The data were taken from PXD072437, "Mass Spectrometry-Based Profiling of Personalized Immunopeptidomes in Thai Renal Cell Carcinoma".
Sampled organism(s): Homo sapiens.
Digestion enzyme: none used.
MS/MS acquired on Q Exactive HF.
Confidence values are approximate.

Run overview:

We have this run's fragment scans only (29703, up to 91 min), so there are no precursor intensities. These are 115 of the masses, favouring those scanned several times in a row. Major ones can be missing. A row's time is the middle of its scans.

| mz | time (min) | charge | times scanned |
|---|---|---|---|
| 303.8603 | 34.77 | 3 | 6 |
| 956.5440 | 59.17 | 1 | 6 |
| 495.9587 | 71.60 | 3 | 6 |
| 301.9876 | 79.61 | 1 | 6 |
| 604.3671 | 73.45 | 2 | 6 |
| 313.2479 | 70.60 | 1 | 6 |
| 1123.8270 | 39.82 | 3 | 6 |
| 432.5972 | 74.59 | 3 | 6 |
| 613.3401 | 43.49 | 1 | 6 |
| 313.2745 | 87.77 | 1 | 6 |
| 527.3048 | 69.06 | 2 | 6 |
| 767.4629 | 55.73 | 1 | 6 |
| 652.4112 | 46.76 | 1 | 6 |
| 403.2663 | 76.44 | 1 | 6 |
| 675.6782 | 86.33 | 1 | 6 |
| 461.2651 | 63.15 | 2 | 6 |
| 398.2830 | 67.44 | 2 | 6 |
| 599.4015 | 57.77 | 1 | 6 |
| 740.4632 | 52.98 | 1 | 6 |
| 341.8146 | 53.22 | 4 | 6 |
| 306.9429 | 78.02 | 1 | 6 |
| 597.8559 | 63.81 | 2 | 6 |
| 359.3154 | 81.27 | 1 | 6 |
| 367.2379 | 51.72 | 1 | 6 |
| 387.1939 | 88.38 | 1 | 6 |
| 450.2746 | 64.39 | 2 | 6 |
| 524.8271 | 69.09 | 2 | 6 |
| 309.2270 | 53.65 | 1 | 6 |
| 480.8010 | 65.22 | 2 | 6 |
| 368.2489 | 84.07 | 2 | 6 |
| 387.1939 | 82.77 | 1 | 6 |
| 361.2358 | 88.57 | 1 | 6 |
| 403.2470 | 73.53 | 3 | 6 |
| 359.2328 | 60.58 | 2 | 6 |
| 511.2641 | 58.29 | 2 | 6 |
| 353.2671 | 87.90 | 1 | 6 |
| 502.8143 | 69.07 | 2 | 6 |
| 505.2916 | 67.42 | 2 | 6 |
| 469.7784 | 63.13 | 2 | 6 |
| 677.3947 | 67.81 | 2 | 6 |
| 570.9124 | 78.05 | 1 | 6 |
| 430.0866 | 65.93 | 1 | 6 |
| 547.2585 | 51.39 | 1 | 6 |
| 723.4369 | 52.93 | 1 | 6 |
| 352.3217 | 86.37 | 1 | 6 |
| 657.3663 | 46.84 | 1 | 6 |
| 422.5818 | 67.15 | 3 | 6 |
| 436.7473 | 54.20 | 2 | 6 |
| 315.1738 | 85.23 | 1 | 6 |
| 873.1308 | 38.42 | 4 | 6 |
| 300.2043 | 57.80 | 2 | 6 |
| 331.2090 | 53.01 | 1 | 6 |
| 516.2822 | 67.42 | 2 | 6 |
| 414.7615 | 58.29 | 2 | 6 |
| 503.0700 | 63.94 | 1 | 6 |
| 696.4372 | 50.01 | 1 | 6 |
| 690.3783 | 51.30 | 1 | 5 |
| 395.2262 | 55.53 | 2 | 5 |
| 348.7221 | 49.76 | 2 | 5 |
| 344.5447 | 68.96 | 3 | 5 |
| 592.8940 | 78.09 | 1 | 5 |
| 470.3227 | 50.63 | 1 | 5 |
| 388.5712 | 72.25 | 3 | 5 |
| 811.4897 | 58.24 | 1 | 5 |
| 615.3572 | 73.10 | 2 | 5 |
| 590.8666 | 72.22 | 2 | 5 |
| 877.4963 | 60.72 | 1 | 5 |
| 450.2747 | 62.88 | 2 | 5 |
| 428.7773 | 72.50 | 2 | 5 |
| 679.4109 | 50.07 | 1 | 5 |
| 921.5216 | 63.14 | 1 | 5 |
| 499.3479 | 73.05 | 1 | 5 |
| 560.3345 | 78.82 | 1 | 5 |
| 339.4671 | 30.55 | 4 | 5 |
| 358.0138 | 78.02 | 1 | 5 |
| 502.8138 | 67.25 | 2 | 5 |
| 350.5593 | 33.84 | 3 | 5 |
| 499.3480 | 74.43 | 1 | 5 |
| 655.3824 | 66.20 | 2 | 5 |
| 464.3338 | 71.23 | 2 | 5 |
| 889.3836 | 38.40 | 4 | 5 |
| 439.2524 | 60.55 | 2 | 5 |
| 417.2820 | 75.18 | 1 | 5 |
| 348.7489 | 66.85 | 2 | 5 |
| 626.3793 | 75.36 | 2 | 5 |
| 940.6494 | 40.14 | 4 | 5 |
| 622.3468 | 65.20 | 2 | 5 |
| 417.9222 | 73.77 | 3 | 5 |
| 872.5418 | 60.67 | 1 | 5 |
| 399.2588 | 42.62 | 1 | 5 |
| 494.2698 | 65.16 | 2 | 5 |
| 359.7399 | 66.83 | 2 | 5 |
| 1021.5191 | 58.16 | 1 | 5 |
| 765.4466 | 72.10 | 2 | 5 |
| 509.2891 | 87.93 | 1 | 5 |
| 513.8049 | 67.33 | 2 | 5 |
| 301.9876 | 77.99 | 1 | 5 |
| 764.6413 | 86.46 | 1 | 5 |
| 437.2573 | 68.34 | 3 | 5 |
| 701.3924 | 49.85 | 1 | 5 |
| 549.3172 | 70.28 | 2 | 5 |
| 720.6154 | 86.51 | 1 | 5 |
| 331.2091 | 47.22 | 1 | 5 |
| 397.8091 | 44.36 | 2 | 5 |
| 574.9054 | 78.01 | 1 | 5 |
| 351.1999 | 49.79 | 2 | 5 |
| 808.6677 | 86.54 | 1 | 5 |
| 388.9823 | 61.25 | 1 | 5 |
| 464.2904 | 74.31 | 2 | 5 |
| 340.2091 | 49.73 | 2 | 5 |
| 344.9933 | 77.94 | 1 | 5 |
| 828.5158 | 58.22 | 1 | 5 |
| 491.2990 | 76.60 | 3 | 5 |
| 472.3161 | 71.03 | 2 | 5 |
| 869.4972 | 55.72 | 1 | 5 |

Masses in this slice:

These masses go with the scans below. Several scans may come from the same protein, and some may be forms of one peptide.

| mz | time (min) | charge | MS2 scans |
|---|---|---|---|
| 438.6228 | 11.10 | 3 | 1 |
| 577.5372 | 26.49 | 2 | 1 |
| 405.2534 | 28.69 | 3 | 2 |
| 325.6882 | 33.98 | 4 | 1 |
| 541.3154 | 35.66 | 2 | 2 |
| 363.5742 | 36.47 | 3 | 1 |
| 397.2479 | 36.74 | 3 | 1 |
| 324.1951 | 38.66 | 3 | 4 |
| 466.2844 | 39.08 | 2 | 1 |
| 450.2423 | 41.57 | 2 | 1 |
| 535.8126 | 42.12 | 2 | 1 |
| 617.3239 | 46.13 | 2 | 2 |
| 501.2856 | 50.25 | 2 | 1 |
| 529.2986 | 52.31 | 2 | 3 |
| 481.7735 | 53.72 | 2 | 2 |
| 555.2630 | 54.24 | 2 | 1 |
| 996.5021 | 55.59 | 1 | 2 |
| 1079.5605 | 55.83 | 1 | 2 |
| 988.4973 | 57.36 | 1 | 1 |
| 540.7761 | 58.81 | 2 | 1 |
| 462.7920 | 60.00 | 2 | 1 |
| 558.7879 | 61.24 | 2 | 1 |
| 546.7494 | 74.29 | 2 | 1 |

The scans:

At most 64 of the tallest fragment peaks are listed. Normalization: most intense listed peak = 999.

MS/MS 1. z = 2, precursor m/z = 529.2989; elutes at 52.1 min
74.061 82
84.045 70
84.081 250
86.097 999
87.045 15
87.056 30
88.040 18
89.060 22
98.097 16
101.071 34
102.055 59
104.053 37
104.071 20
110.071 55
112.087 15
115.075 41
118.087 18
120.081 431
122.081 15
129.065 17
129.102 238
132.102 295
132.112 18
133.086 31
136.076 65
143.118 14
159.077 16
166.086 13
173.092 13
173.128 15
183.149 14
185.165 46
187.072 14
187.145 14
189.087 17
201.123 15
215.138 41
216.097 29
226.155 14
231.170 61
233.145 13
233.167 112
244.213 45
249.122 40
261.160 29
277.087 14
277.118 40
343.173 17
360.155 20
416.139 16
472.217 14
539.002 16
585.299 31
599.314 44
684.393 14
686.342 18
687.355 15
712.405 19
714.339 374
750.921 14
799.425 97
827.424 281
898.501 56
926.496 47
Best hit: DARELELVI
ID confidence: firm, 99%
Other contenders: -
Matched peaks:
74.061 82 n/a
84.045 70 imm. E-H2O
84.081 250 n/a
86.097 999 imm. L/I
87.045 15 n/a
87.056 30 n/a
88.040 18 a1
89.060 22 n/a
98.097 16 n/a
101.071 34 n/a
102.055 59 imm. E
104.053 37 n/a
104.071 20 n/a
110.071 55 n/a
112.087 15 imm. R-NH3
115.075 41 n/a
118.087 18 n/a
120.081 431 n/a
122.081 15 n/a
129.065 17 n/a
129.102 238 n/a
132.102 295 y1
132.112 18 n/a
133.086 31 n/a
136.076 65 n/a
143.118 14 n/a
159.077 16 a2
166.086 13 n/a
173.092 13 n/a
173.128 15 n/a
183.149 14 n/a
185.165 46 n/a
187.072 14 b2
187.145 14 n/a
189.087 17 n/a
201.123 15 n/a
215.138 41 n/a
216.097 29 n/a
226.155 14 n/a
231.170 61 y2
233.145 13 n/a
233.167 112 n/a
244.213 45 n/a
249.122 40 n/a
261.160 29 n/a
277.087 14 n/a
277.118 40 n/a
343.173 17 b3
360.155 20 n/a
416.139 16 n/a
472.217 14 b4
539.002 16 n/a
585.299 31 b5
599.314 44 n/a
684.393 14 n/a
686.342 18 a6
687.355 15 n/a
712.405 19 n/a
714.339 374 b6
750.921 14 n/a
799.425 97 a7
827.424 281 b7
898.501 56 a8
926.496 47 b8

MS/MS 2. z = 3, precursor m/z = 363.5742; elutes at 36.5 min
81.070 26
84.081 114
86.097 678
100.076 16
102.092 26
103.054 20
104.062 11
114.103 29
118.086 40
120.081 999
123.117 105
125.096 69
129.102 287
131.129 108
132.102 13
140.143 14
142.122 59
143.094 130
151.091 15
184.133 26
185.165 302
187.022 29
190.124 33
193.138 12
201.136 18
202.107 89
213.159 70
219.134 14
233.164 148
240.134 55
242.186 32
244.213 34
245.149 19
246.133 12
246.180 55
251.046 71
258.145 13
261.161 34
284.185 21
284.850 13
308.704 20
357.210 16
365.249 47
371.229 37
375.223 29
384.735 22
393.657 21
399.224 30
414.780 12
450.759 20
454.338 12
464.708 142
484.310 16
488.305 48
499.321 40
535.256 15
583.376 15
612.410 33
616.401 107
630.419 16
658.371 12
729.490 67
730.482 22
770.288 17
Best hit: FLVIKLEKV
ID confidence: firm, 99%
Other contenders: -
Matched peaks:
81.070 26 n/a
84.081 114 imm. K-NH3
86.097 678 imm. L/I
100.076 16 y1-H2O
102.092 26 n/a
103.054 20 n/a
104.062 11 n/a
114.103 29 n/a
118.086 40 y1
120.081 999 imm. F
123.117 105 n/a
125.096 69 n/a
129.102 287 n/a
131.129 108 n/a
132.102 13 n/a
140.143 14 n/a
142.122 59 n/a
143.094 130 n/a
151.091 15 n/a
184.133 26 n/a
185.165 302 int. LV-CO
187.022 29 n/a
190.124 33 n/a
193.138 12 n/a
201.136 18 n/a
202.107 89 n/a
213.159 70 int. LV
219.134 14 n/a
233.164 148 a2
240.134 55 int. EK-H2O
242.186 32 int. IK
244.213 34 n/a
245.149 19 n/a
246.133 12 n/a
246.180 55 y2
251.046 71 n/a
258.145 13 int. EK
261.161 34 b2
284.185 21 n/a
284.850 13 n/a
308.704 20 y5++
357.210 16 y3-H2O
365.249 47 y6++
371.229 37 int. KLE
375.223 29 y3
384.735 22 n/a
393.657 21 n/a
399.224 30 n/a
414.780 12 y7++
450.759 20 n/a
454.338 12 int. LVIK
464.708 142 n/a
484.310 16 int. IKLE
488.305 48 y4
499.321 40 int. KLEK
535.256 15 n/a
583.376 15 n/a
612.410 33 n/a
616.401 107 y5
630.419 16 n/a
658.371 12 n/a
729.490 67 y6
730.482 22 n/a
770.288 17 n/a

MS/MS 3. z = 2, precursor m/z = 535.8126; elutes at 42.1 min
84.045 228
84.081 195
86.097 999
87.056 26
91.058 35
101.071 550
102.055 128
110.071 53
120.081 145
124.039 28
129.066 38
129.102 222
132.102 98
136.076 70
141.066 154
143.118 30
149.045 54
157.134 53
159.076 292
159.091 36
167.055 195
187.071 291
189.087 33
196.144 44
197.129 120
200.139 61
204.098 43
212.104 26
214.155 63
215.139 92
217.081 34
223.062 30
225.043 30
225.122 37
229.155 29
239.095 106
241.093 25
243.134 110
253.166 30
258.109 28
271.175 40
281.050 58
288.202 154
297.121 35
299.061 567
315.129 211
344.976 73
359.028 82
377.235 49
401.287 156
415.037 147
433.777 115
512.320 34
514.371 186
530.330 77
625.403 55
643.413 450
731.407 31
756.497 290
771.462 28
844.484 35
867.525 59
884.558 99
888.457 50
Best hit: GEQIEIIRI
ID confidence: firm, 99%
Other contenders: -
Matched peaks:
84.045 228 imm. E-H2O
84.081 195 n/a
86.097 999 imm. L/I
87.056 26 n/a
91.058 35 n/a
101.071 550 imm. Q
102.055 128 imm. E
110.071 53 n/a
120.081 145 n/a
124.039 28 n/a
129.066 38 n/a
129.102 222 n/a
132.102 98 y1
136.076 70 n/a
141.066 154 n/a
143.118 30 n/a
149.045 54 n/a
157.134 53 n/a
159.076 292 a2
159.091 36 n/a
167.055 195 n/a
187.071 291 b2
189.087 33 n/a
196.144 44 n/a
197.129 120 n/a
200.139 61 n/a
204.098 43 n/a
212.104 26 n/a
214.155 63 n/a
215.139 92 int. IE-CO
217.081 34 n/a
223.062 30 n/a
225.043 30 n/a
225.122 37 int. IE-H2O
229.155 29 n/a
239.095 106 n/a
241.093 25 n/a
243.134 110 int. IE
253.166 30 n/a
258.109 28 int. EQ
271.175 40 y2-NH3
281.050 58 n/a
288.202 154 y2
297.121 35 b3-H2O
299.061 567 n/a
315.129 211 b3
344.976 73 n/a
359.028 82 n/a
377.235 49 n/a
401.287 156 y3
415.037 147 n/a
433.777 115 y7-H2O++
512.320 34 int. EIIR
514.371 186 y4
530.330 77 n/a
625.403 55 y5-H2O
643.413 450 y5
731.407 31 n/a
756.497 290 y6
771.462 28 n/a
844.484 35 n/a
867.525 59 y7-NH3
884.558 99 y7
888.457 50 n/a

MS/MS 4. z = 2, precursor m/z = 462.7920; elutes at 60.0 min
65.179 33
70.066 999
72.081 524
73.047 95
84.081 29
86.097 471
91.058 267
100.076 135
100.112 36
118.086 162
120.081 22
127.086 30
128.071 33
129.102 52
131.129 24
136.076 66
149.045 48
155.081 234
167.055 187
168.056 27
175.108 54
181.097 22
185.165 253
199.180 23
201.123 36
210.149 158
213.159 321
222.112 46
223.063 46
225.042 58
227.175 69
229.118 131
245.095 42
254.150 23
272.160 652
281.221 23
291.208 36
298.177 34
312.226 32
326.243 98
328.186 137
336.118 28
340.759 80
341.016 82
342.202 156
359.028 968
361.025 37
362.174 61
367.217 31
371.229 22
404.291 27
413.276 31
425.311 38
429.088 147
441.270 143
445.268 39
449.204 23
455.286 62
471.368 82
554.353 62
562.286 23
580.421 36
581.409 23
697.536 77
Best hit: VLIVEVPGV
ID confidence: firm, 99%
Other contenders: -
Matched peaks:
65.179 33 n/a
70.066 999 imm. P
72.081 524 imm. V
73.047 95 n/a
84.081 29 n/a
86.097 471 imm. L/I
91.058 267 n/a
100.076 135 y1-H2O
100.112 36 n/a
118.086 162 y1
120.081 22 n/a
127.086 30 int. PG-CO
128.071 33 n/a
129.102 52 n/a
131.129 24 n/a
136.076 66 n/a
149.045 48 n/a
155.081 234 int. PG
167.055 187 n/a
168.056 27 n/a
175.108 54 y2
181.097 22 n/a
185.165 253 a2
199.180 23 int. LI-CO
201.123 36 int. VE-CO
210.149 158 n/a
213.159 321 b2
222.112 46 n/a
223.063 46 n/a
225.042 58 n/a
227.175 69 int. LI
229.118 131 int. VE
245.095 42 n/a
254.150 23 y3-H2O
272.160 652 y3
281.221 23 n/a
291.208 36 n/a
298.177 34 n/a
312.226 32 n/a
326.243 98 b3
328.186 137 int. VEV
336.118 28 n/a
340.759 80 n/a
341.016 82 n/a
342.202 156 int. IVE
359.028 968 n/a
361.025 37 n/a
362.174 61 n/a
367.217 31 n/a
371.229 22 y4
404.291 27 n/a
413.276 31 n/a
425.311 38 b4
429.088 147 n/a
441.270 143 int. IVEV
445.268 39 n/a
449.204 23 n/a
455.286 62 int. LIVE
471.368 82 n/a
554.353 62 b5
562.286 23 n/a
580.421 36 n/a
581.409 23 n/a
697.536 77 n/a

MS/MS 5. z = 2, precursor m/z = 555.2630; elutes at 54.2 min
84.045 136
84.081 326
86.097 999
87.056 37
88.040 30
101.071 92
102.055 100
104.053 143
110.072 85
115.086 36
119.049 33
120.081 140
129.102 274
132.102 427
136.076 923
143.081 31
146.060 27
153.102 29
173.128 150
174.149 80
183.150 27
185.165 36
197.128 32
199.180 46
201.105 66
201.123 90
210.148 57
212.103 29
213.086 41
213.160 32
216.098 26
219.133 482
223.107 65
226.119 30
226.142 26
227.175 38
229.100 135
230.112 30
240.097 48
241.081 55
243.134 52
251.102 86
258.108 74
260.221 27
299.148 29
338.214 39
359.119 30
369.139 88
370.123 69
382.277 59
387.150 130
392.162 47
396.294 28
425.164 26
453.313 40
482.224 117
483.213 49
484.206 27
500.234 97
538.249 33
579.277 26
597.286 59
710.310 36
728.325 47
Best hit: QEELPMYSL
ID confidence: firm, 99%
Other contenders: -
Matched peaks:
84.045 136 imm. E-H2O
84.081 326 n/a
86.097 999 imm. L/I
87.056 37 n/a
88.040 30 n/a
101.071 92 a1
102.055 100 imm. E
104.053 143 imm. M
110.072 85 n/a
115.086 36 n/a
119.049 33 n/a
120.081 140 n/a
129.102 274 n/a
132.102 427 y1
136.076 923 imm. Y
143.081 31 n/a
146.060 27 n/a
153.102 29 n/a
173.128 150 n/a
174.149 80 n/a
183.150 27 n/a
185.165 36 n/a
197.128 32 n/a
199.180 46 n/a
201.105 66 int. PM-CO
201.123 90 y2-H2O
210.148 57 n/a
212.103 29 n/a
213.086 41 n/a
213.160 32 n/a
216.098 26 n/a
219.133 482 y2
223.107 65 int. YS-CO
226.119 30 n/a
226.142 26 n/a
227.175 38 n/a
229.100 135 int. PM
230.112 30 a2
240.097 48 b2-H2O
241.081 55 b2-NH3
243.134 52 int. EL
251.102 86 int. YS
258.108 74 b2
260.221 27 n/a
299.148 29 n/a
338.214 39 n/a
359.119 30 n/a
369.139 88 b3-H2O
370.123 69 b3-NH3
382.277 59 n/a
387.150 130 b3
392.162 47 int. PMY
396.294 28 n/a
425.164 26 n/a
453.313 40 n/a
482.224 117 b4-H2O
483.213 49 n/a
484.206 27 n/a
500.234 97 b4
538.249 33 n/a
579.277 26 b5-H2O
597.286 59 b5
710.310 36 b6-H2O
728.325 47 b6

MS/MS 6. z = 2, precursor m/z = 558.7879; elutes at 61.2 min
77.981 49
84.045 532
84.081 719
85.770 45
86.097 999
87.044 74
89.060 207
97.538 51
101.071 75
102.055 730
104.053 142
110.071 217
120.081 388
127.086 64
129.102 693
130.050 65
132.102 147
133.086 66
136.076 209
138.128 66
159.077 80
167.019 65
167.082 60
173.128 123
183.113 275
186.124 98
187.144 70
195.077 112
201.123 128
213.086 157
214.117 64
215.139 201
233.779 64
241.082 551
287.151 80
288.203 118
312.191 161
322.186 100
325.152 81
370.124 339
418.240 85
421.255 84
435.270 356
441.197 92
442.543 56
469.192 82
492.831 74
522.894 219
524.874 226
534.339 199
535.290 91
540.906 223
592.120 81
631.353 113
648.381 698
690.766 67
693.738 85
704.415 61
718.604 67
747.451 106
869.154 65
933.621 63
Best hit: [Gln->pyro-Glu]-QEEVNVFRL
ID confidence: firm, 99%
Other contenders: -
Matched peaks:
77.981 49 n/a
84.045 532 a1
84.081 719 n/a
85.770 45 n/a
86.097 999 imm. L/I
87.044 74 n/a
89.060 207 n/a
97.538 51 n/a
101.071 75 imm. Q
102.055 730 imm. E
104.053 142 n/a
110.071 217 n/a
120.081 388 imm. F
127.086 64 n/a
129.102 693 n/a
130.050 65 n/a
132.102 147 y1
133.086 66 n/a
136.076 209 n/a
138.128 66 n/a
159.077 80 n/a
167.019 65 n/a
167.082 60 n/a
173.128 123 n/a
183.113 275 n/a
186.124 98 int. VN-CO
187.144 70 n/a
195.077 112 n/a
201.123 128 n/a
213.086 157 a2
214.117 64 int. VN
215.139 201 n/a
233.779 64 n/a
241.082 551 b2
287.151 80 n/a
288.203 118 y2
312.191 161 n/a
322.186 100 n/a
325.152 81 n/a
370.124 339 b3
418.240 85 y3-NH3
421.255 84 n/a
435.270 356 y3
441.197 92 a4
442.543 56 n/a
469.192 82 b4
492.831 74 n/a
522.894 219 n/a
524.874 226 n/a
534.339 199 y4
535.290 91 n/a
540.906 223 n/a
592.120 81 n/a
631.353 113 y5-NH3
648.381 698 y5
690.766 67 n/a
693.738 85 n/a
704.415 61 n/a
718.604 67 n/a
747.451 106 y6
869.154 65 n/a
933.621 63 n/a

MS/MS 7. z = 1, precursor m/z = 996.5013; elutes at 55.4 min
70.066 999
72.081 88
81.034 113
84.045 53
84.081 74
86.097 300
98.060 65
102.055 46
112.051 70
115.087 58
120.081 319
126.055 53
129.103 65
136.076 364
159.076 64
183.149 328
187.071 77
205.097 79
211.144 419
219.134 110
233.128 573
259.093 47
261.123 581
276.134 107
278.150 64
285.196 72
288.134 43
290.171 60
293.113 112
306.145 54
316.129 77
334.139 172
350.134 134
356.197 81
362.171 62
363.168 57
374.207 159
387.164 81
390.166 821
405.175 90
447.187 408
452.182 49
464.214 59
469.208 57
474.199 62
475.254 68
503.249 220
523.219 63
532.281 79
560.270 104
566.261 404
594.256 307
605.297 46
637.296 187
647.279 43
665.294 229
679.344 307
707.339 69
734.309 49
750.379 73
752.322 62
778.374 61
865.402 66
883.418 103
Best hit: IPYEGFASL
ID confidence: firm, 99%
Other contenders: -
Matched peaks:
70.066 999 imm. P
72.081 88 n/a
81.034 113 n/a
84.045 53 imm. E-H2O
84.081 74 n/a
86.097 300 imm. L/I
98.060 65 n/a
102.055 46 imm. E
112.051 70 n/a
115.087 58 n/a
120.081 319 imm. F
126.055 53 n/a
129.103 65 n/a
136.076 364 imm. Y
159.076 64 n/a
183.149 328 a2
187.071 77 n/a
205.097 79 n/a
211.144 419 b2
219.134 110 y2
233.128 573 n/a
259.093 47 n/a
261.123 581 n/a
276.134 107 int. GFA
278.150 64 n/a
285.196 72 n/a
288.134 43 int. FAS-H2O
290.171 60 y3
293.113 112 n/a
306.145 54 int. FAS
316.129 77 int. EGF-H2O
334.139 172 int. EGF
350.134 134 int. YEG
356.197 81 n/a
362.171 62 n/a
363.168 57 int. GFAS
374.207 159 b3
387.164 81 n/a
390.166 821 int. PYE
405.175 90 int. EGFA
447.187 408 int. PYEG
452.182 49 n/a
464.214 59 n/a
469.208 57 n/a
474.199 62 n/a
475.254 68 a4
503.249 220 b4
523.219 63 n/a
532.281 79 n/a
560.270 104 b5
566.261 404 n/a
594.256 307 int. PYEGF
605.297 46 y6-H2O
637.296 187 n/a
647.279 43 n/a
665.294 229 int. PYEGFA
679.344 307 a6
707.339 69 b6
734.309 49 n/a
750.379 73 a7
752.322 62 n/a
778.374 61 b7
865.402 66 b8
883.418 103 y8

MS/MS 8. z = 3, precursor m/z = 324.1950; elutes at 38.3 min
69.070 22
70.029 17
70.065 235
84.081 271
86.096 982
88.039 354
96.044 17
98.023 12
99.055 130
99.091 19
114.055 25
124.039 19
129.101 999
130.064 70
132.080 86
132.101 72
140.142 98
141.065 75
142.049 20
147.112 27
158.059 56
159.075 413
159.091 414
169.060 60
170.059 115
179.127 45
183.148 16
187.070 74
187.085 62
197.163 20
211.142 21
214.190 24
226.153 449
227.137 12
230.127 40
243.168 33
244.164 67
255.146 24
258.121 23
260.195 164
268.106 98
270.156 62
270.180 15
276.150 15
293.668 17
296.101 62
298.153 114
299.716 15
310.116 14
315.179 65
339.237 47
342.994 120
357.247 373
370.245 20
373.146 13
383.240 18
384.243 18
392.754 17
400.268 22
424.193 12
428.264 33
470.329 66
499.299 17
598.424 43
Best hit: DAWKLPKI
ID confidence: firm, 99%
Other contenders: -
Matched peaks:
69.070 22 n/a
70.029 17 n/a
70.065 235 imm. P
84.081 271 imm. K-NH3
86.096 982 imm. L/I
88.039 354 a1
96.044 17 n/a
98.023 12 n/a
99.055 130 n/a
99.091 19 n/a
114.055 25 n/a
124.039 19 n/a
129.101 999 n/a
130.064 70 n/a
132.080 86 n/a
132.101 72 y1
140.142 98 n/a
141.065 75 n/a
142.049 20 n/a
147.112 27 n/a
158.059 56 n/a
159.075 413 a2
159.091 414 imm. W
169.060 60 b2-H2O
170.059 115 n/a
179.127 45 y3++
183.148 16 int. LP-CO
187.070 74 b2
187.085 62 n/a
197.163 20 n/a
211.142 21 int. LP
214.190 24 n/a
226.153 449 int. PK
227.137 12 n/a
230.127 40 int. AW-CO
243.168 33 y2-NH3
244.164 67 n/a
255.146 24 n/a
258.121 23 int. AW
260.195 164 y2
268.106 98 n/a
270.156 62 n/a
270.180 15 n/a
276.150 15 n/a
293.668 17 n/a
296.101 62 n/a
298.153 114 n/a
299.716 15 y5++
310.116 14 n/a
315.179 65 int. WK
339.237 47 y3-H2O
342.994 120 n/a
357.247 373 y3
370.245 20 n/a
373.146 13 b3
383.240 18 n/a
384.243 18 y6-NH3++
392.754 17 y6++
400.268 22 n/a
424.193 12 n/a
428.264 33 int. WKL
470.329 66 y4
499.299 17 int. AWKL
598.424 43 y5

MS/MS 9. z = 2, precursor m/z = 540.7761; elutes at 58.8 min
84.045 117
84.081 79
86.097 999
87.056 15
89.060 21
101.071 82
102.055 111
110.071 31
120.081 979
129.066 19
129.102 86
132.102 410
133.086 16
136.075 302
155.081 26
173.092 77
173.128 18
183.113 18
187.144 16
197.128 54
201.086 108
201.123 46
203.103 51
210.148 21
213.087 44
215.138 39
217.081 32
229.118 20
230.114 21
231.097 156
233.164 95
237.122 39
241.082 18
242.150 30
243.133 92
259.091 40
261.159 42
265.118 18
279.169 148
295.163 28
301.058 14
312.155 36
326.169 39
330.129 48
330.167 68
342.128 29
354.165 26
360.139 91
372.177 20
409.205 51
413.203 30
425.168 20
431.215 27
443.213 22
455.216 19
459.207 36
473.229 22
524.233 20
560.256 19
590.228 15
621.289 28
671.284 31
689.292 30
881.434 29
Best hit: TEVTEEIFL
ID confidence: firm, 99%
Other contenders: -
Matched peaks:
84.045 117 imm. E-H2O
84.081 79 n/a
86.097 999 imm. L/I
87.056 15 n/a
89.060 21 n/a
101.071 82 n/a
102.055 111 imm. E
110.071 31 n/a
120.081 979 imm. F
129.066 19 n/a
129.102 86 n/a
132.102 410 y1
133.086 16 n/a
136.075 302 n/a
155.081 26 n/a
173.092 77 n/a
173.128 18 int. VT-CO
183.113 18 int. VT-H2O
187.144 16 n/a
197.128 54 n/a
201.086 108 n/a
201.123 46 int. VT
203.103 51 a2
210.148 21 n/a
213.087 44 b2-H2O
215.138 39 int. EI-CO
217.081 32 n/a
229.118 20 int. EV
230.114 21 n/a
231.097 156 b2
233.164 95 n/a
237.122 39 n/a
241.082 18 int. EE-H2O
242.150 30 n/a
243.133 92 int. EI
259.091 40 int. EE
261.159 42 y2-H2O
265.118 18 n/a
279.169 148 y2
295.163 28 n/a
301.058 14 n/a
312.155 36 b3-H2O
326.169 39 n/a
330.129 48 n/a
330.167 68 b3
342.128 29 int. TEE-H2O
354.165 26 int. EEI-H2O
360.139 91 int. TEE
372.177 20 int. EEI
409.205 51 n/a
413.203 30 b4-H2O
425.168 20 n/a
431.215 27 b4
443.213 22 n/a
455.216 19 n/a
459.207 36 int. EVTE
473.229 22 n/a
524.233 20 n/a
560.256 19 b5
590.228 15 n/a
621.289 28 n/a
671.284 31 b6-H2O
689.292 30 b6
881.434 29 n/a

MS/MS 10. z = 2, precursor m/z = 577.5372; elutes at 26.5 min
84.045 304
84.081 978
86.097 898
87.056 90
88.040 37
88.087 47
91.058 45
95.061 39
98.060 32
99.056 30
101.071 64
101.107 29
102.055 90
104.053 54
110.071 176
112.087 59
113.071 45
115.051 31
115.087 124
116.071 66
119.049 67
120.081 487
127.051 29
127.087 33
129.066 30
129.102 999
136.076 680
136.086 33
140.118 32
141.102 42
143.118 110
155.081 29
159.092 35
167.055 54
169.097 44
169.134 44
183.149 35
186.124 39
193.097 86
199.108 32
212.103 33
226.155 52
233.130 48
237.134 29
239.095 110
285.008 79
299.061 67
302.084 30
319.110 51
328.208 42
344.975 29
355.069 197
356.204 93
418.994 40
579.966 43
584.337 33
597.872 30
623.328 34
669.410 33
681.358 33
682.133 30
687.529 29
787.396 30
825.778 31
Best hit: not identified

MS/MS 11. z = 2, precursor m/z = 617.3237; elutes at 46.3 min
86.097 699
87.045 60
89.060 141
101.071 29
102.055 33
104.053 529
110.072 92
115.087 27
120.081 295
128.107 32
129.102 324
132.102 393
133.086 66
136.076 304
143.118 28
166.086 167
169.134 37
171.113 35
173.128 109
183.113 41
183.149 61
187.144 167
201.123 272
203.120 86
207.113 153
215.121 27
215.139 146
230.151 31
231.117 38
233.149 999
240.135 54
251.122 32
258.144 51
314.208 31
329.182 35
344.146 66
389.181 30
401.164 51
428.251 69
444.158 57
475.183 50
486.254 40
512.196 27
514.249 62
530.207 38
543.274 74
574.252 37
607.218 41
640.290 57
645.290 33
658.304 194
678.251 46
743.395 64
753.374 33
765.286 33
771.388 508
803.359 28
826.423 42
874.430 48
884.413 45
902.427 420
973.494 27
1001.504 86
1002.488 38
Best hit: KEAVDDIMVTL
ID confidence: firm, 99%
Other contenders: -
Matched peaks:
86.097 699 imm. L/I
87.045 60 n/a
89.060 141 n/a
101.071 29 n/a
102.055 33 imm. E
104.053 529 imm. M
110.072 92 n/a
115.087 27 n/a
120.081 295 n/a
128.107 32 n/a
129.102 324 n/a
132.102 393 y1
133.086 66 n/a
136.076 304 n/a
143.118 28 int. AV-CO
166.086 167 n/a
169.134 37 n/a
171.113 35 int. AV
173.128 109 int. VT-CO
183.113 41 int. VT-H2O
183.149 61 n/a
187.144 167 n/a
201.123 272 int. VT
203.120 86 int. MV-CO
207.113 153 n/a
215.121 27 n/a
215.139 146 y2-H2O
230.151 31 a2
231.117 38 int. MV
233.149 999 y2
240.135 54 b2-H2O
251.122 32 n/a
258.144 51 b2
314.208 31 y3-H2O
329.182 35 b3
344.146 66 int. DDI
389.181 30 n/a
401.164 51 int. AVDD
428.251 69 b4
444.158 57 n/a
475.183 50 int. DDIM
486.254 40 n/a
512.196 27 n/a
514.249 62 n/a
530.207 38 n/a
543.274 74 b5
574.252 37 n/a
607.218 41 n/a
640.290 57 b6-H2O
645.290 33 n/a
658.304 194 b6
678.251 46 n/a
743.395 64 a7
753.374 33 b7-H2O
765.286 33 n/a
771.388 508 b7
803.359 28 n/a
826.423 42 n/a
874.430 48 a8
884.413 45 b8-H2O
902.427 420 b8
973.494 27 n/a
1001.504 86 b9
1002.488 38 n/a

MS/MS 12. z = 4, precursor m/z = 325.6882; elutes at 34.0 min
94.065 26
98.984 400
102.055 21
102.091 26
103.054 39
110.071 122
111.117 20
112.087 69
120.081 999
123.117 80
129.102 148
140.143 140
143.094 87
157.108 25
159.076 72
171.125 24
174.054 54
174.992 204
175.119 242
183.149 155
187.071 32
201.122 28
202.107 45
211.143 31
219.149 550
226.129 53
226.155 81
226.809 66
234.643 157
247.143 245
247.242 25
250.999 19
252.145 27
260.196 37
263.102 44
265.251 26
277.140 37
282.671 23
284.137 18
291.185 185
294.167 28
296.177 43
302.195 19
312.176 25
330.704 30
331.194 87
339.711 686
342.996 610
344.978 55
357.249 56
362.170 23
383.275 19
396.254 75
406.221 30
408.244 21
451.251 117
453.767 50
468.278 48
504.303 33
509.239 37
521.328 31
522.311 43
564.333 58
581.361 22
Best hit: FVFDLPIHRR
ID confidence: firm, 99%
Other contenders: -
Matched peaks:
94.065 26 n/a
98.984 400 n/a
102.055 21 n/a
102.091 26 n/a
103.054 39 n/a
110.071 122 imm. H
111.117 20 n/a
112.087 69 imm. R-NH3
120.081 999 imm. F
123.117 80 n/a
129.102 148 n/a
140.143 140 n/a
143.094 87 n/a
157.108 25 y1-H2O
159.076 72 n/a
171.125 24 n/a
174.054 54 n/a
174.992 204 n/a
175.119 242 y1
183.149 155 int. LP-CO
187.071 32 n/a
201.122 28 n/a
202.107 45 n/a
211.143 31 int. LP
219.149 550 a2
226.129 53 y3-NH3++
226.155 81 n/a
226.809 66 y5+++
234.643 157 y3++
247.143 245 b2
247.242 25 n/a
250.999 19 n/a
252.145 27 n/a
260.196 37 n/a
263.102 44 int. FD
265.251 26 n/a
277.140 37 n/a
282.671 23 y4-NH3++
284.137 18 n/a
291.185 185 y4++
294.167 28 int. HR
296.177 43 n/a
302.195 19 n/a
312.176 25 n/a
330.704 30 n/a
331.194 87 y5-NH3++
339.711 686 y5++
342.996 610 n/a
344.978 55 n/a
357.249 56 n/a
362.170 23 int. VFD
383.275 19 n/a
396.254 75 y6++
406.221 30 n/a
408.244 21 n/a
451.251 117 y3-NH3
453.767 50 y7++
468.278 48 y3
504.303 33 int. PIHR
509.239 37 b4
521.328 31 n/a
522.311 43 n/a
564.333 58 y4-NH3
581.361 22 y4

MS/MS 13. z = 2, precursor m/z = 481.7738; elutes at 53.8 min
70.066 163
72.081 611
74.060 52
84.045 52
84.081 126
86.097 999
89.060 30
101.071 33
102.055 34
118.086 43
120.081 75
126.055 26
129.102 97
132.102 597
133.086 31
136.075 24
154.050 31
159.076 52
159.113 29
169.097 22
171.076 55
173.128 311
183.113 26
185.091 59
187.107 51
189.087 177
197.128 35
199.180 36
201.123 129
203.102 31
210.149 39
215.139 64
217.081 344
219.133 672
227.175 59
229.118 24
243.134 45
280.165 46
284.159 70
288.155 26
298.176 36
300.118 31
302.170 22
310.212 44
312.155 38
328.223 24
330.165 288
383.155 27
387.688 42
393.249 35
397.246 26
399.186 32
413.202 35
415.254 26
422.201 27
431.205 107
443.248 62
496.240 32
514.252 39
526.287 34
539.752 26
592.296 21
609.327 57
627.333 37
Best hit: SELLTTVSL
ID confidence: good, 95%
Other contenders: -
Matched peaks:
70.066 163 n/a
72.081 611 imm. V
74.060 52 imm. T
84.045 52 imm. E-H2O
84.081 126 n/a
86.097 999 imm. L/I
89.060 30 n/a
101.071 33 n/a
102.055 34 imm. E
118.086 43 n/a
120.081 75 n/a
126.055 26 n/a
129.102 97 n/a
132.102 597 y1
133.086 31 n/a
136.075 24 n/a
154.050 31 n/a
159.076 52 n/a
159.113 29 int. VS-CO
169.097 22 int. VS-H2O
171.076 55 n/a
173.128 311 n/a
183.113 26 n/a
185.091 59 int. TT-H2O
187.107 51 int. VS
189.087 177 a2
197.128 35 int. LT-H2O
199.180 36 int. LL-CO
201.123 129 y2-H2O
203.102 31 int. TT
210.149 39 n/a
215.139 64 int. LT
217.081 344 b2
219.133 672 y2
227.175 59 int. LL
229.118 24 n/a
243.134 45 int. EL
280.165 46 n/a
284.159 70 n/a
288.155 26 int. TVS
298.176 36 n/a
300.118 31 n/a
302.170 22 a3
310.212 44 int. LLT-H2O
312.155 38 b3-H2O
328.223 24 int. LLT
330.165 288 b3
383.155 27 n/a
387.688 42 n/a
393.249 35 n/a
397.246 26 n/a
399.186 32 n/a
413.202 35 n/a
415.254 26 a4
422.201 27 n/a
431.205 107 n/a
443.248 62 b4
496.240 32 n/a
514.252 39 n/a
526.287 34 b5-H2O
539.752 26 n/a
592.296 21 n/a
609.327 57 n/a
627.333 37 b6-H2O

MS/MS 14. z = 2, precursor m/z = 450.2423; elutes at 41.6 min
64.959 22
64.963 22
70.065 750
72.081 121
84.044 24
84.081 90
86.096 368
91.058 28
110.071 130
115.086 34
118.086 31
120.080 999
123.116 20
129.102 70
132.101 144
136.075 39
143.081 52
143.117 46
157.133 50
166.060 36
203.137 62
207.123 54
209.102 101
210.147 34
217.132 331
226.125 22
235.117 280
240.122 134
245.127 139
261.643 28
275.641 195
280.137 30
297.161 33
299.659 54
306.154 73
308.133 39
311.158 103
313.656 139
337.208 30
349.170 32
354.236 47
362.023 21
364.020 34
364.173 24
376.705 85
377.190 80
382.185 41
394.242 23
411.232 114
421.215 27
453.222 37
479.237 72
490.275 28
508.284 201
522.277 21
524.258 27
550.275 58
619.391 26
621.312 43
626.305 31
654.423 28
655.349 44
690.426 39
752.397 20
Best hit: FPFPHAAI
ID confidence: firm, 99%
Other contenders: -
Matched peaks:
64.959 22 n/a
64.963 22 n/a
70.065 750 imm. P
72.081 121 n/a
84.044 24 n/a
84.081 90 n/a
86.096 368 imm. L/I
91.058 28 n/a
110.071 130 imm. H
115.086 34 int. AA-CO
118.086 31 n/a
120.080 999 imm. F
123.116 20 n/a
129.102 70 n/a
132.101 144 y1
136.075 39 n/a
143.081 52 int. AA
143.117 46 n/a
157.133 50 n/a
166.060 36 n/a
203.137 62 y2
207.123 54 int. PH-CO
209.102 101 int. HA
210.147 34 n/a
217.132 331 a2
226.125 22 n/a
235.117 280 int. PH
240.122 134 n/a
245.127 139 b2
261.643 28 n/a
275.641 195 n/a
280.137 30 int. HAA
297.161 33 n/a
299.659 54 n/a
306.154 73 int. PHA
308.133 39 n/a
311.158 103 n/a
313.656 139 b5++
337.208 30 n/a
349.170 32 b6++
354.236 47 n/a
362.023 21 n/a
364.020 34 n/a
364.173 24 n/a
376.705 85 y7++
377.190 80 int. PHAA
382.185 41 int. FPH
394.242 23 n/a
411.232 114 y4
421.215 27 n/a
453.222 37 int. FPHA
479.237 72 int. PFPH
490.275 28 n/a
508.284 201 y5
522.277 21 n/a
524.258 27 n/a
550.275 58 int. PFPHA
619.391 26 n/a
621.312 43 int. PFPHAA
626.305 31 b5
654.423 28 n/a
655.349 44 y6
690.426 39 n/a
752.397 20 y7

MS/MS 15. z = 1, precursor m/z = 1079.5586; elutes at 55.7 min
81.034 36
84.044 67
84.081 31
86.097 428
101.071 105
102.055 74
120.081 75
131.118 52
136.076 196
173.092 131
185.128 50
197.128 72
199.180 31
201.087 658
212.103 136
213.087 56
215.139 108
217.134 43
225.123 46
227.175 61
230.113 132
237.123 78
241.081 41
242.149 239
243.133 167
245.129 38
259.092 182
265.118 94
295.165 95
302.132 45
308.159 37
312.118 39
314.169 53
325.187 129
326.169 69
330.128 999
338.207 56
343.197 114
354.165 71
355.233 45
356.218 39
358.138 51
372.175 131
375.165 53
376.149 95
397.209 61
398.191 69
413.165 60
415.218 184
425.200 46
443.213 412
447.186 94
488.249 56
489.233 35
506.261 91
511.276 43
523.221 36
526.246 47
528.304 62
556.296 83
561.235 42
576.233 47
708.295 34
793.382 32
Best hit: AEEILQTYL
ID confidence: firm, 98%
Other contenders: -
Matched peaks:
81.034 36 n/a
84.044 67 imm. E-H2O
84.081 31 n/a
86.097 428 imm. L/I
101.071 105 imm. Q
102.055 74 imm. E
120.081 75 n/a
131.118 52 n/a
136.076 196 imm. Y
173.092 131 a2
185.128 50 n/a
197.128 72 n/a
199.180 31 int. IL-CO
201.087 658 b2
212.103 136 int. QT-H2O
213.087 56 n/a
215.139 108 int. EI-CO
217.134 43 n/a
225.123 46 int. EI-H2O
227.175 61 int. IL
230.113 132 int. QT
237.123 78 int. TY-CO
241.081 41 int. EE-H2O
242.149 239 int. LQ
243.133 167 int. EI
245.129 38 n/a
259.092 182 int. EE
265.118 94 int. TY
295.165 95 y2
302.132 45 a3
308.159 37 n/a
312.118 39 n/a
314.169 53 n/a
325.187 129 int. LQT-H2O
326.169 69 n/a
330.128 999 b3
338.207 56 int. EIL-H2O
343.197 114 int. LQT
354.165 71 int. EEI-H2O
355.233 45 int. ILQ
356.218 39 int. EIL
358.138 51 n/a
372.175 131 int. EEI
375.165 53 n/a
376.149 95 n/a
397.209 61 n/a
398.191 69 n/a
413.165 60 n/a
415.218 184 a4
425.200 46 b4-H2O
443.213 412 b4
447.186 94 n/a
488.249 56 n/a
489.233 35 n/a
506.261 91 y4-H2O
511.276 43 n/a
523.221 36 n/a
526.246 47 n/a
528.304 62 a5
556.296 83 b5
561.235 42 n/a
576.233 47 n/a
708.295 34 n/a
793.382 32 n/a

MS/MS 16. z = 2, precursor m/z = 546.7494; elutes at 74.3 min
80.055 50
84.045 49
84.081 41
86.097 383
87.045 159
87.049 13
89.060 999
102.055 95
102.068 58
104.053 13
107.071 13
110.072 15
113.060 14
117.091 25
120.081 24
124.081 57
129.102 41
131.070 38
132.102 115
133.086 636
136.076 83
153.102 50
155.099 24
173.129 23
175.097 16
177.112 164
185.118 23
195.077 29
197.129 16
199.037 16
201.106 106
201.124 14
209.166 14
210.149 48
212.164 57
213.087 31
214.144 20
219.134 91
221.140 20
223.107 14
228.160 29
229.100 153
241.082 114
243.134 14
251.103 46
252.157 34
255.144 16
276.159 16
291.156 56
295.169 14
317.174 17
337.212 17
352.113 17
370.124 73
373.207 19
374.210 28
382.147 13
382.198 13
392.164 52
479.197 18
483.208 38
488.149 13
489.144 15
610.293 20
Against scan 5, this peptide measures about 17.03 Da lighter. Recurring here: that scan's y1 and y2. Shifted by that mass: that scan's b2 to 241.082, b3 to 370.124, b4 to 483.208.
Best hit: [Gln->pyro-Glu]-QEELPMYSL
ID confidence: firm, 99%
Other contenders: -
Matched peaks:
80.055 50 n/a
84.045 49 a1
84.081 41 n/a
86.097 383 imm. L/I
87.045 159 n/a
87.049 13 n/a
89.060 999 n/a
102.055 95 imm. E
102.068 58 n/a
104.053 13 imm. M
107.071 13 n/a
110.072 15 n/a
113.060 14 n/a
117.091 25 n/a
120.081 24 n/a
124.081 57 n/a
129.102 41 n/a
131.070 38 n/a
132.102 115 y1
133.086 636 n/a
136.076 83 imm. Y
153.102 50 n/a
155.099 24 n/a
173.129 23 n/a
175.097 16 n/a
177.112 164 n/a
185.118 23 n/a
195.077 29 n/a
197.129 16 n/a
199.037 16 n/a
201.106 106 n/a
201.124 14 y2-H2O
209.166 14 n/a
210.149 48 n/a
212.164 57 n/a
213.087 31 a2
214.144 20 n/a
219.134 91 y2
221.140 20 n/a
223.107 14 n/a
228.160 29 n/a
229.100 153 n/a
241.082 114 b2
243.134 14 n/a
251.103 46 n/a
252.157 34 n/a
255.144 16 n/a
276.159 16 n/a
291.156 56 n/a
295.169 14 n/a
317.174 17 n/a
337.212 17 n/a
352.113 17 b3-H2O
370.124 73 b3
373.207 19 n/a
374.210 28 n/a
382.147 13 n/a
382.198 13 y3
392.164 52 int. PMY
479.197 18 int. PMYS
483.208 38 b4
488.149 13 n/a
489.144 15 n/a
610.293 20 y5

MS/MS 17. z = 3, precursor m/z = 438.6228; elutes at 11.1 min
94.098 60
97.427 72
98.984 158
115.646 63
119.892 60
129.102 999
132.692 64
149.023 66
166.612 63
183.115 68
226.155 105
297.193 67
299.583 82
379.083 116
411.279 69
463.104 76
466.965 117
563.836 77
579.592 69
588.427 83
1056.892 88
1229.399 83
Best hit: unidentified

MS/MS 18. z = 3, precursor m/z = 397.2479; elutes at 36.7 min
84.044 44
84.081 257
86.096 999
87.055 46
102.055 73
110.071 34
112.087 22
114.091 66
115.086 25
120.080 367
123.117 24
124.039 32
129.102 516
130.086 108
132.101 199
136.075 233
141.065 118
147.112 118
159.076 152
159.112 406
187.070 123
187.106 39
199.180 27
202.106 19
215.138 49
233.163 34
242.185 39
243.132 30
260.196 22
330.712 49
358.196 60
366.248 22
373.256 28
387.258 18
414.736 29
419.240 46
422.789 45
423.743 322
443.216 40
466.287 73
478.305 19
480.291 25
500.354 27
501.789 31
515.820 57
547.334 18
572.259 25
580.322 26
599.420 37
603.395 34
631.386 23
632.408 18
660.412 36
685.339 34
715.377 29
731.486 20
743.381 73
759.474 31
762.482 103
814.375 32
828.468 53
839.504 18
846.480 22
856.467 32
Best hit: GELKYVRIVL
ID confidence: firm, 99%
Other contenders: -
Matched peaks:
84.044 44 imm. E-H2O
84.081 257 imm. K-NH3
86.096 999 imm. L/I
87.055 46 n/a
102.055 73 imm. E
110.071 34 n/a
112.087 22 imm. R-NH3
114.091 66 y1-H2O
115.086 25 n/a
120.080 367 n/a
123.117 24 n/a
124.039 32 n/a
129.102 516 n/a
130.086 108 n/a
132.101 199 y1
136.075 233 imm. Y
141.065 118 n/a
147.112 118 n/a
159.076 152 a2
159.112 406 n/a
187.070 123 b2
187.106 39 n/a
199.180 27 n/a
202.106 19 n/a
215.138 49 int. EL-CO
233.163 34 n/a
242.185 39 int. LK
243.132 30 int. EL
260.196 22 n/a
330.712 49 n/a
358.196 60 n/a
366.248 22 n/a
373.256 28 n/a
387.258 18 n/a
414.736 29 b7-H2O++
419.240 46 int. YVR
422.789 45 n/a
423.743 322 b7++
443.216 40 n/a
466.287 73 n/a
478.305 19 n/a
480.291 25 n/a
500.354 27 y4
501.789 31 n/a
515.820 57 n/a
547.334 18 int. KYVR
572.259 25 n/a
580.322 26 n/a
599.420 37 y5
603.395 34 n/a
631.386 23 n/a
632.408 18 n/a
660.412 36 n/a
685.339 34 n/a
715.377 29 n/a
731.486 20 n/a
743.381 73 n/a
759.474 31 n/a
762.482 103 y6
814.375 32 n/a
828.468 53 b7-H2O
839.504 18 n/a
846.480 22 b7
856.467 32 n/a

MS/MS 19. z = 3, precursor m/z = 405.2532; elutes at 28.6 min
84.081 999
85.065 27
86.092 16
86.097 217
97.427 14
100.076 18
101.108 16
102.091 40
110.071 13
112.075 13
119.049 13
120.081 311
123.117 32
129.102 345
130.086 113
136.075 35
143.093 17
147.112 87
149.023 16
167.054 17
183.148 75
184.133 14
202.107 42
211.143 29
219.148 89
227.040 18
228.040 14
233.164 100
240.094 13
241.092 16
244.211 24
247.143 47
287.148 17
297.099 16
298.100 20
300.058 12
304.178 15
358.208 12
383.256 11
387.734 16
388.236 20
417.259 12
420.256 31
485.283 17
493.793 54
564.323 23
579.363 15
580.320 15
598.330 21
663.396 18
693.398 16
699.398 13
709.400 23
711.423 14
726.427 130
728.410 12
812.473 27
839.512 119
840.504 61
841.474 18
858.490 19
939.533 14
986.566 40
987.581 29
Best hit: KVFIFRYLK
ID confidence: firm, 99%
Other contenders: -
Matched peaks:
84.081 999 imm. K-NH3
85.065 27 n/a
86.092 16 n/a
86.097 217 imm. L/I
97.427 14 n/a
100.076 18 n/a
101.108 16 a1
102.091 40 n/a
110.071 13 n/a
112.075 13 n/a
119.049 13 n/a
120.081 311 imm. F
123.117 32 n/a
129.102 345 y1-H2O
130.086 113 y1-NH3
136.075 35 imm. Y
143.093 17 n/a
147.112 87 y1
149.023 16 n/a
167.054 17 n/a
183.148 75 n/a
184.133 14 n/a
202.107 42 n/a
211.143 29 b2-NH3
219.148 89 n/a
227.040 18 n/a
228.040 14 n/a
233.164 100 n/a
240.094 13 n/a
241.092 16 n/a
244.211 24 n/a
247.143 47 n/a
287.148 17 n/a
297.099 16 n/a
298.100 20 n/a
300.058 12 n/a
304.178 15 n/a
358.208 12 b3-NH3
383.256 11 n/a
387.734 16 b6-NH3++
388.236 20 n/a
417.259 12 int. IFR
420.256 31 y6++
485.283 17 y7-NH3++
493.793 54 y7++
564.323 23 int. FIFR
579.363 15 y4
580.320 15 int. IFRY
598.330 21 n/a
663.396 18 n/a
693.398 16 n/a
699.398 13 n/a
709.400 23 y5-NH3
711.423 14 n/a
726.427 130 y5
728.410 12 n/a
812.473 27 n/a
839.512 119 y6
840.504 61 n/a
841.474 18 n/a
858.490 19 n/a
939.533 14 n/a
986.566 40 n/a
987.581 29 n/a

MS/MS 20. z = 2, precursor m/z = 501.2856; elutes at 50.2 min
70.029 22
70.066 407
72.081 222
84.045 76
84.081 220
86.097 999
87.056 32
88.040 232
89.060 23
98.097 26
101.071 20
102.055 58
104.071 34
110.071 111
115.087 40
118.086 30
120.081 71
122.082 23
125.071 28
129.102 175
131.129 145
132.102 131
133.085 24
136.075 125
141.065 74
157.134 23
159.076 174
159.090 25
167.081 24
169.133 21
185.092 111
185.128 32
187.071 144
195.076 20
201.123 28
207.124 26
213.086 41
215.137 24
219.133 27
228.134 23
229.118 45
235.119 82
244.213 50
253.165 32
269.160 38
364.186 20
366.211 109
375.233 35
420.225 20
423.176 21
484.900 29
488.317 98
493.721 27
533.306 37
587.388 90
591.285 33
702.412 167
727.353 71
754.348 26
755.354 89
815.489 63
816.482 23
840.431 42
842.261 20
Best hit: GELDVLRSL
ID confidence: firm, 99%
Other contenders: -
Matched peaks:
70.029 22 n/a
70.066 407 n/a
72.081 222 imm. V
84.045 76 imm. E-H2O
84.081 220 n/a
86.097 999 imm. L/I
87.056 32 n/a
88.040 232 imm. D
89.060 23 n/a
98.097 26 n/a
101.071 20 n/a
102.055 58 imm. E
104.071 34 n/a
110.071 111 n/a
115.087 40 n/a
118.086 30 n/a
120.081 71 n/a
122.082 23 n/a
125.071 28 n/a
129.102 175 n/a
131.129 145 n/a
132.102 131 y1
133.085 24 n/a
136.075 125 n/a
141.065 74 n/a
157.134 23 n/a
159.076 174 a2
159.090 25 n/a
167.081 24 n/a
169.133 21 n/a
185.092 111 n/a
185.128 32 n/a
187.071 144 b2
195.076 20 n/a
201.123 28 y2-H2O
207.124 26 n/a
213.086 41 n/a
215.137 24 n/a
219.133 27 y2
228.134 23 n/a
229.118 45 int. LD
235.119 82 n/a
244.213 50 n/a
253.165 32 n/a
269.160 38 n/a
364.186 20 n/a
366.211 109 n/a
375.233 35 y3
420.225 20 n/a
423.176 21 n/a
484.900 29 n/a
488.317 98 y4
493.721 27 n/a
533.306 37 n/a
587.388 90 y5
591.285 33 n/a
702.412 167 y6
727.353 71 n/a
754.348 26 n/a
755.354 89 n/a
815.489 63 y7
816.482 23 n/a
840.431 42 n/a
842.261 20 n/a

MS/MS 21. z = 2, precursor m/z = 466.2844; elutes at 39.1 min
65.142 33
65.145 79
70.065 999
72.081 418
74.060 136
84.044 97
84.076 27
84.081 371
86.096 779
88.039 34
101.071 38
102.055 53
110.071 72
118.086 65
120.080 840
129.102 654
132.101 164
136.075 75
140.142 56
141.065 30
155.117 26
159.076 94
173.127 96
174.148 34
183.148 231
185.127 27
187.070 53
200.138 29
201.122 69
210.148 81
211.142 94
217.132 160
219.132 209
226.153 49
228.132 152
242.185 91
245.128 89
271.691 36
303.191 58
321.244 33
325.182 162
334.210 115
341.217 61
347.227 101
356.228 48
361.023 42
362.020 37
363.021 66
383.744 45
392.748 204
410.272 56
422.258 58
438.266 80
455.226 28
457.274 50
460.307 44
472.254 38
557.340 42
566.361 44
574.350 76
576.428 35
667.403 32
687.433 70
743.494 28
Best hit: FPLNLKTV
ID confidence: firm, 99%
Other contenders: -
Matched peaks:
65.142 33 n/a
65.145 79 n/a
70.065 999 imm. P
72.081 418 imm. V
74.060 136 imm. T
84.044 97 n/a
84.076 27 n/a
84.081 371 imm. K-NH3
86.096 779 imm. L/I
88.039 34 n/a
101.071 38 n/a
102.055 53 n/a
110.071 72 n/a
118.086 65 y1
120.080 840 imm. F
129.102 654 n/a
132.101 164 n/a
136.075 75 n/a
140.142 56 n/a
141.065 30 n/a
155.117 26 n/a
159.076 94 n/a
173.127 96 n/a
174.148 34 n/a
183.148 231 int. PL-CO
185.127 27 n/a
187.070 53 n/a
200.138 29 int. LN-CO
201.122 69 y2-H2O
210.148 81 n/a
211.142 94 int. PL
217.132 160 a2
219.132 209 y2
226.153 49 n/a
228.132 152 int. LN
242.185 91 int. LK
245.128 89 b2
271.691 36 n/a
303.191 58 n/a
321.244 33 n/a
325.182 162 int. PLN
334.210 115 n/a
341.217 61 int. LNL
347.227 101 y3
356.228 48 int. NLK
361.023 42 n/a
362.020 37 n/a
363.021 66 n/a
383.744 45 y7-H2O++
392.748 204 y7++
410.272 56 n/a
422.258 58 n/a
438.266 80 int. PLNL
455.226 28 b4-NH3
457.274 50 parent-H2O++
460.307 44 y4
472.254 38 b4
557.340 42 n/a
566.361 44 int. PLNLK
574.350 76 y5
576.428 35 n/a
667.403 32 n/a
687.433 70 y6
743.494 28 n/a

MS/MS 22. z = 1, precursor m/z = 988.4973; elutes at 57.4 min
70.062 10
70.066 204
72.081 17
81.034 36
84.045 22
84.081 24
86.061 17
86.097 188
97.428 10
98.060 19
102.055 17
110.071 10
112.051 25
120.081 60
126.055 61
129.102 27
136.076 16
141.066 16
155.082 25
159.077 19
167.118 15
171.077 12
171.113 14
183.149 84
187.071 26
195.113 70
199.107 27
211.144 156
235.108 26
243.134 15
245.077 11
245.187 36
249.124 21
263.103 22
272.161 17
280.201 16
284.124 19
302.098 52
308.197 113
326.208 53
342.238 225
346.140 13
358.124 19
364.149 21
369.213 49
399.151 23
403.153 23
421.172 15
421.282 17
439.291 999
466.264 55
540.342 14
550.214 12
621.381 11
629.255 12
Best hit: GEDFTPPIL
ID confidence: firm, 99%
Other contenders: -
Matched peaks:
70.062 10 n/a
70.066 204 imm. P
72.081 17 n/a
81.034 36 n/a
84.045 22 imm. E-H2O
84.081 24 n/a
86.061 17 n/a
86.097 188 imm. L/I
97.428 10 n/a
98.060 19 n/a
102.055 17 imm. E
110.071 10 n/a
112.051 25 n/a
120.081 60 imm. F
126.055 61 n/a
129.102 27 n/a
136.076 16 n/a
141.066 16 n/a
155.082 25 n/a
159.077 19 a2
167.118 15 int. PP-CO
171.077 12 n/a
171.113 14 int. TP-CO
183.149 84 int. PI-CO
187.071 26 b2
195.113 70 int. PP
199.107 27 int. TP
211.144 156 int. PI
235.108 26 int. DF-CO
243.134 15 n/a
245.077 11 int. ED
245.187 36 y2
249.124 21 int. FT
263.103 22 int. DF
272.161 17 n/a
280.201 16 n/a
284.124 19 n/a
302.098 52 b3
308.197 113 int. PPI
326.208 53 n/a
342.238 225 y3
346.140 13 int. DFT-H2O
358.124 19 n/a
364.149 21 int. DFT
369.213 49 n/a
399.151 23 n/a
403.153 23 n/a
421.172 15 n/a
421.282 17 y4-H2O
439.291 999 y4
466.264 55 n/a
540.342 14 y5
550.214 12 b5
621.381 11 n/a
629.255 12 b6-H2O

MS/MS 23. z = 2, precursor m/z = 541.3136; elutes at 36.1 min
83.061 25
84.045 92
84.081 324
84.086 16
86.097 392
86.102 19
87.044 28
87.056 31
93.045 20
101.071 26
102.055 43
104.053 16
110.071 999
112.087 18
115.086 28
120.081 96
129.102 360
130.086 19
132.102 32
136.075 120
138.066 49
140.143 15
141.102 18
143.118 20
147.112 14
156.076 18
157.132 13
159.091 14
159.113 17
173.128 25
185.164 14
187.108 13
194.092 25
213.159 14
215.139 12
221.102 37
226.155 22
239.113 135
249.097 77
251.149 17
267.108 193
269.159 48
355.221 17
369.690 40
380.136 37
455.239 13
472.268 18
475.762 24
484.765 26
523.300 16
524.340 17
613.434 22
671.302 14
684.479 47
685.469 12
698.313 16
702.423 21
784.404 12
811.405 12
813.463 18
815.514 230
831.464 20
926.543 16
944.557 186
Best hit: HEMALRIVL
ID confidence: firm, 99%
Other contenders: -
Matched peaks:
83.061 25 n/a
84.045 92 imm. E-H2O
84.081 324 n/a
84.086 16 n/a
86.097 392 imm. L/I
86.102 19 n/a
87.044 28 n/a
87.056 31 n/a
93.045 20 n/a
101.071 26 n/a
102.055 43 imm. E
104.053 16 imm. M
110.071 999 imm. H
112.087 18 imm. R-NH3
115.086 28 n/a
120.081 96 n/a
129.102 360 n/a
130.086 19 n/a
132.102 32 y1
136.075 120 n/a
138.066 49 n/a
140.143 15 n/a
141.102 18 n/a
143.118 20 n/a
147.112 14 n/a
156.076 18 n/a
157.132 13 n/a
159.091 14 n/a
159.113 17 n/a
173.128 25 n/a
185.164 14 n/a
187.108 13 n/a
194.092 25 n/a
213.159 14 y2-H2O
215.139 12 n/a
221.102 37 n/a
226.155 22 n/a
239.113 135 a2
249.097 77 b2-H2O
251.149 17 n/a
267.108 193 b2
269.159 48 n/a
355.221 17 n/a
369.690 40 b6++
380.136 37 b3-H2O
455.239 13 n/a
472.268 18 int. MALR
475.762 24 b8++
484.765 26 n/a
523.300 16 n/a
524.340 17 n/a
613.434 22 y5
671.302 14 n/a
684.479 47 y6
685.469 12 n/a
698.313 16 n/a
702.423 21 n/a
784.404 12 n/a
811.405 12 n/a
813.463 18 n/a
815.514 230 y7
831.464 20 n/a
926.543 16 y8-H2O
944.557 186 y8

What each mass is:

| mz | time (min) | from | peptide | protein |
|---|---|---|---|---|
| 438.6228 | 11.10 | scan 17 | unknown | - |
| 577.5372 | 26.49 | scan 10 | unknown | - |
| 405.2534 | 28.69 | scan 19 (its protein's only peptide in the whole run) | KVFIFRYLK | MMS22L (rests on one peptide) |
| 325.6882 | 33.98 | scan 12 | FVFDLPIHRR | GBP3 |
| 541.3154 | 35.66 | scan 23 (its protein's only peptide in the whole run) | HEMALRIVL | TRMT1 (rests on one peptide) |
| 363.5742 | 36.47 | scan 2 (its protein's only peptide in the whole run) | FLVIKLEKV | DOCK6 (or a close relative) (rests on one peptide) |
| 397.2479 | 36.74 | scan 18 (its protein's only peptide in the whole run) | GELKYVRIVL | RBM28 (rests on one peptide) |
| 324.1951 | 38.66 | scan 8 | DAWKLPKI | CYBB |
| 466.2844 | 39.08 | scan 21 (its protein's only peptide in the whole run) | FPLNLKTV | SHE (rests on one peptide) |
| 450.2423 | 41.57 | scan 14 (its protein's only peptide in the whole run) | FPFPHAAI | PKHD1 (rests on one peptide) |
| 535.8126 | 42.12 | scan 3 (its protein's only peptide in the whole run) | GEQIEIIRI | FYB1 (rests on one peptide) |
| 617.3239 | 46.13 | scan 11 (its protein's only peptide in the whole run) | KEAVDDIMVTL | TLN2 (rests on one peptide) |
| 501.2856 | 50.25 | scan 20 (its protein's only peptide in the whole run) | GELDVLRSL | ESPN (rests on one peptide) |
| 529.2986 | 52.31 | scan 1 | DARELELVI | HECW2 (or a close relative) |
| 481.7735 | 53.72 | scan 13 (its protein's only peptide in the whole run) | SELLTTVSL | GTF3C1 (rests on one peptide) |
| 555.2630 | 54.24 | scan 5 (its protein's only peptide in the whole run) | QEELPMYSL | UEVLD (rests on one peptide) |
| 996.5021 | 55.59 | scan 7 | IPYEGFASL | HECW2 |
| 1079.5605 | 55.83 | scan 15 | AEEILQTYL | GBP3 (or a close relative) |
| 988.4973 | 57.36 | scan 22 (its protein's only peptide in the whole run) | GEDFTPPIL | HNF1A (rests on one peptide) |
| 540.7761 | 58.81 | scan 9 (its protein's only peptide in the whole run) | TEVTEEIFL | DESI1 (rests on one peptide) |
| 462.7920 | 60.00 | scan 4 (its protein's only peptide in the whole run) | VLIVEVPGV | ADCY5 (rests on one peptide) |
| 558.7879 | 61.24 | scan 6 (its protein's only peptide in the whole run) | [Gln->pyro-Glu]-QEEVNVFRL | DDX46 (rests on one peptide) |
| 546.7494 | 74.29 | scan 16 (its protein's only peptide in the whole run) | [Gln->pyro-Glu]-QEELPMYSL | UEVLD (rests on one peptide) |

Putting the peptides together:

- Scans 1 and 7: 2 peptides of E3 ubiquitin-protein ligase HECW2 (HECW2, Q9P2P5). These scans cover residues 1442-1450 and 1506-1514 of its 1572 residues. 1 of the peptides could also come from a close relative.
- Scans 12 and 15: 2 peptides of Guanylate-binding protein 3 (GBP3, Q9H0R5). These scans cover residues 234-243 and 455-463 of its 595 residues. 1 of the peptides could also come from a close relative.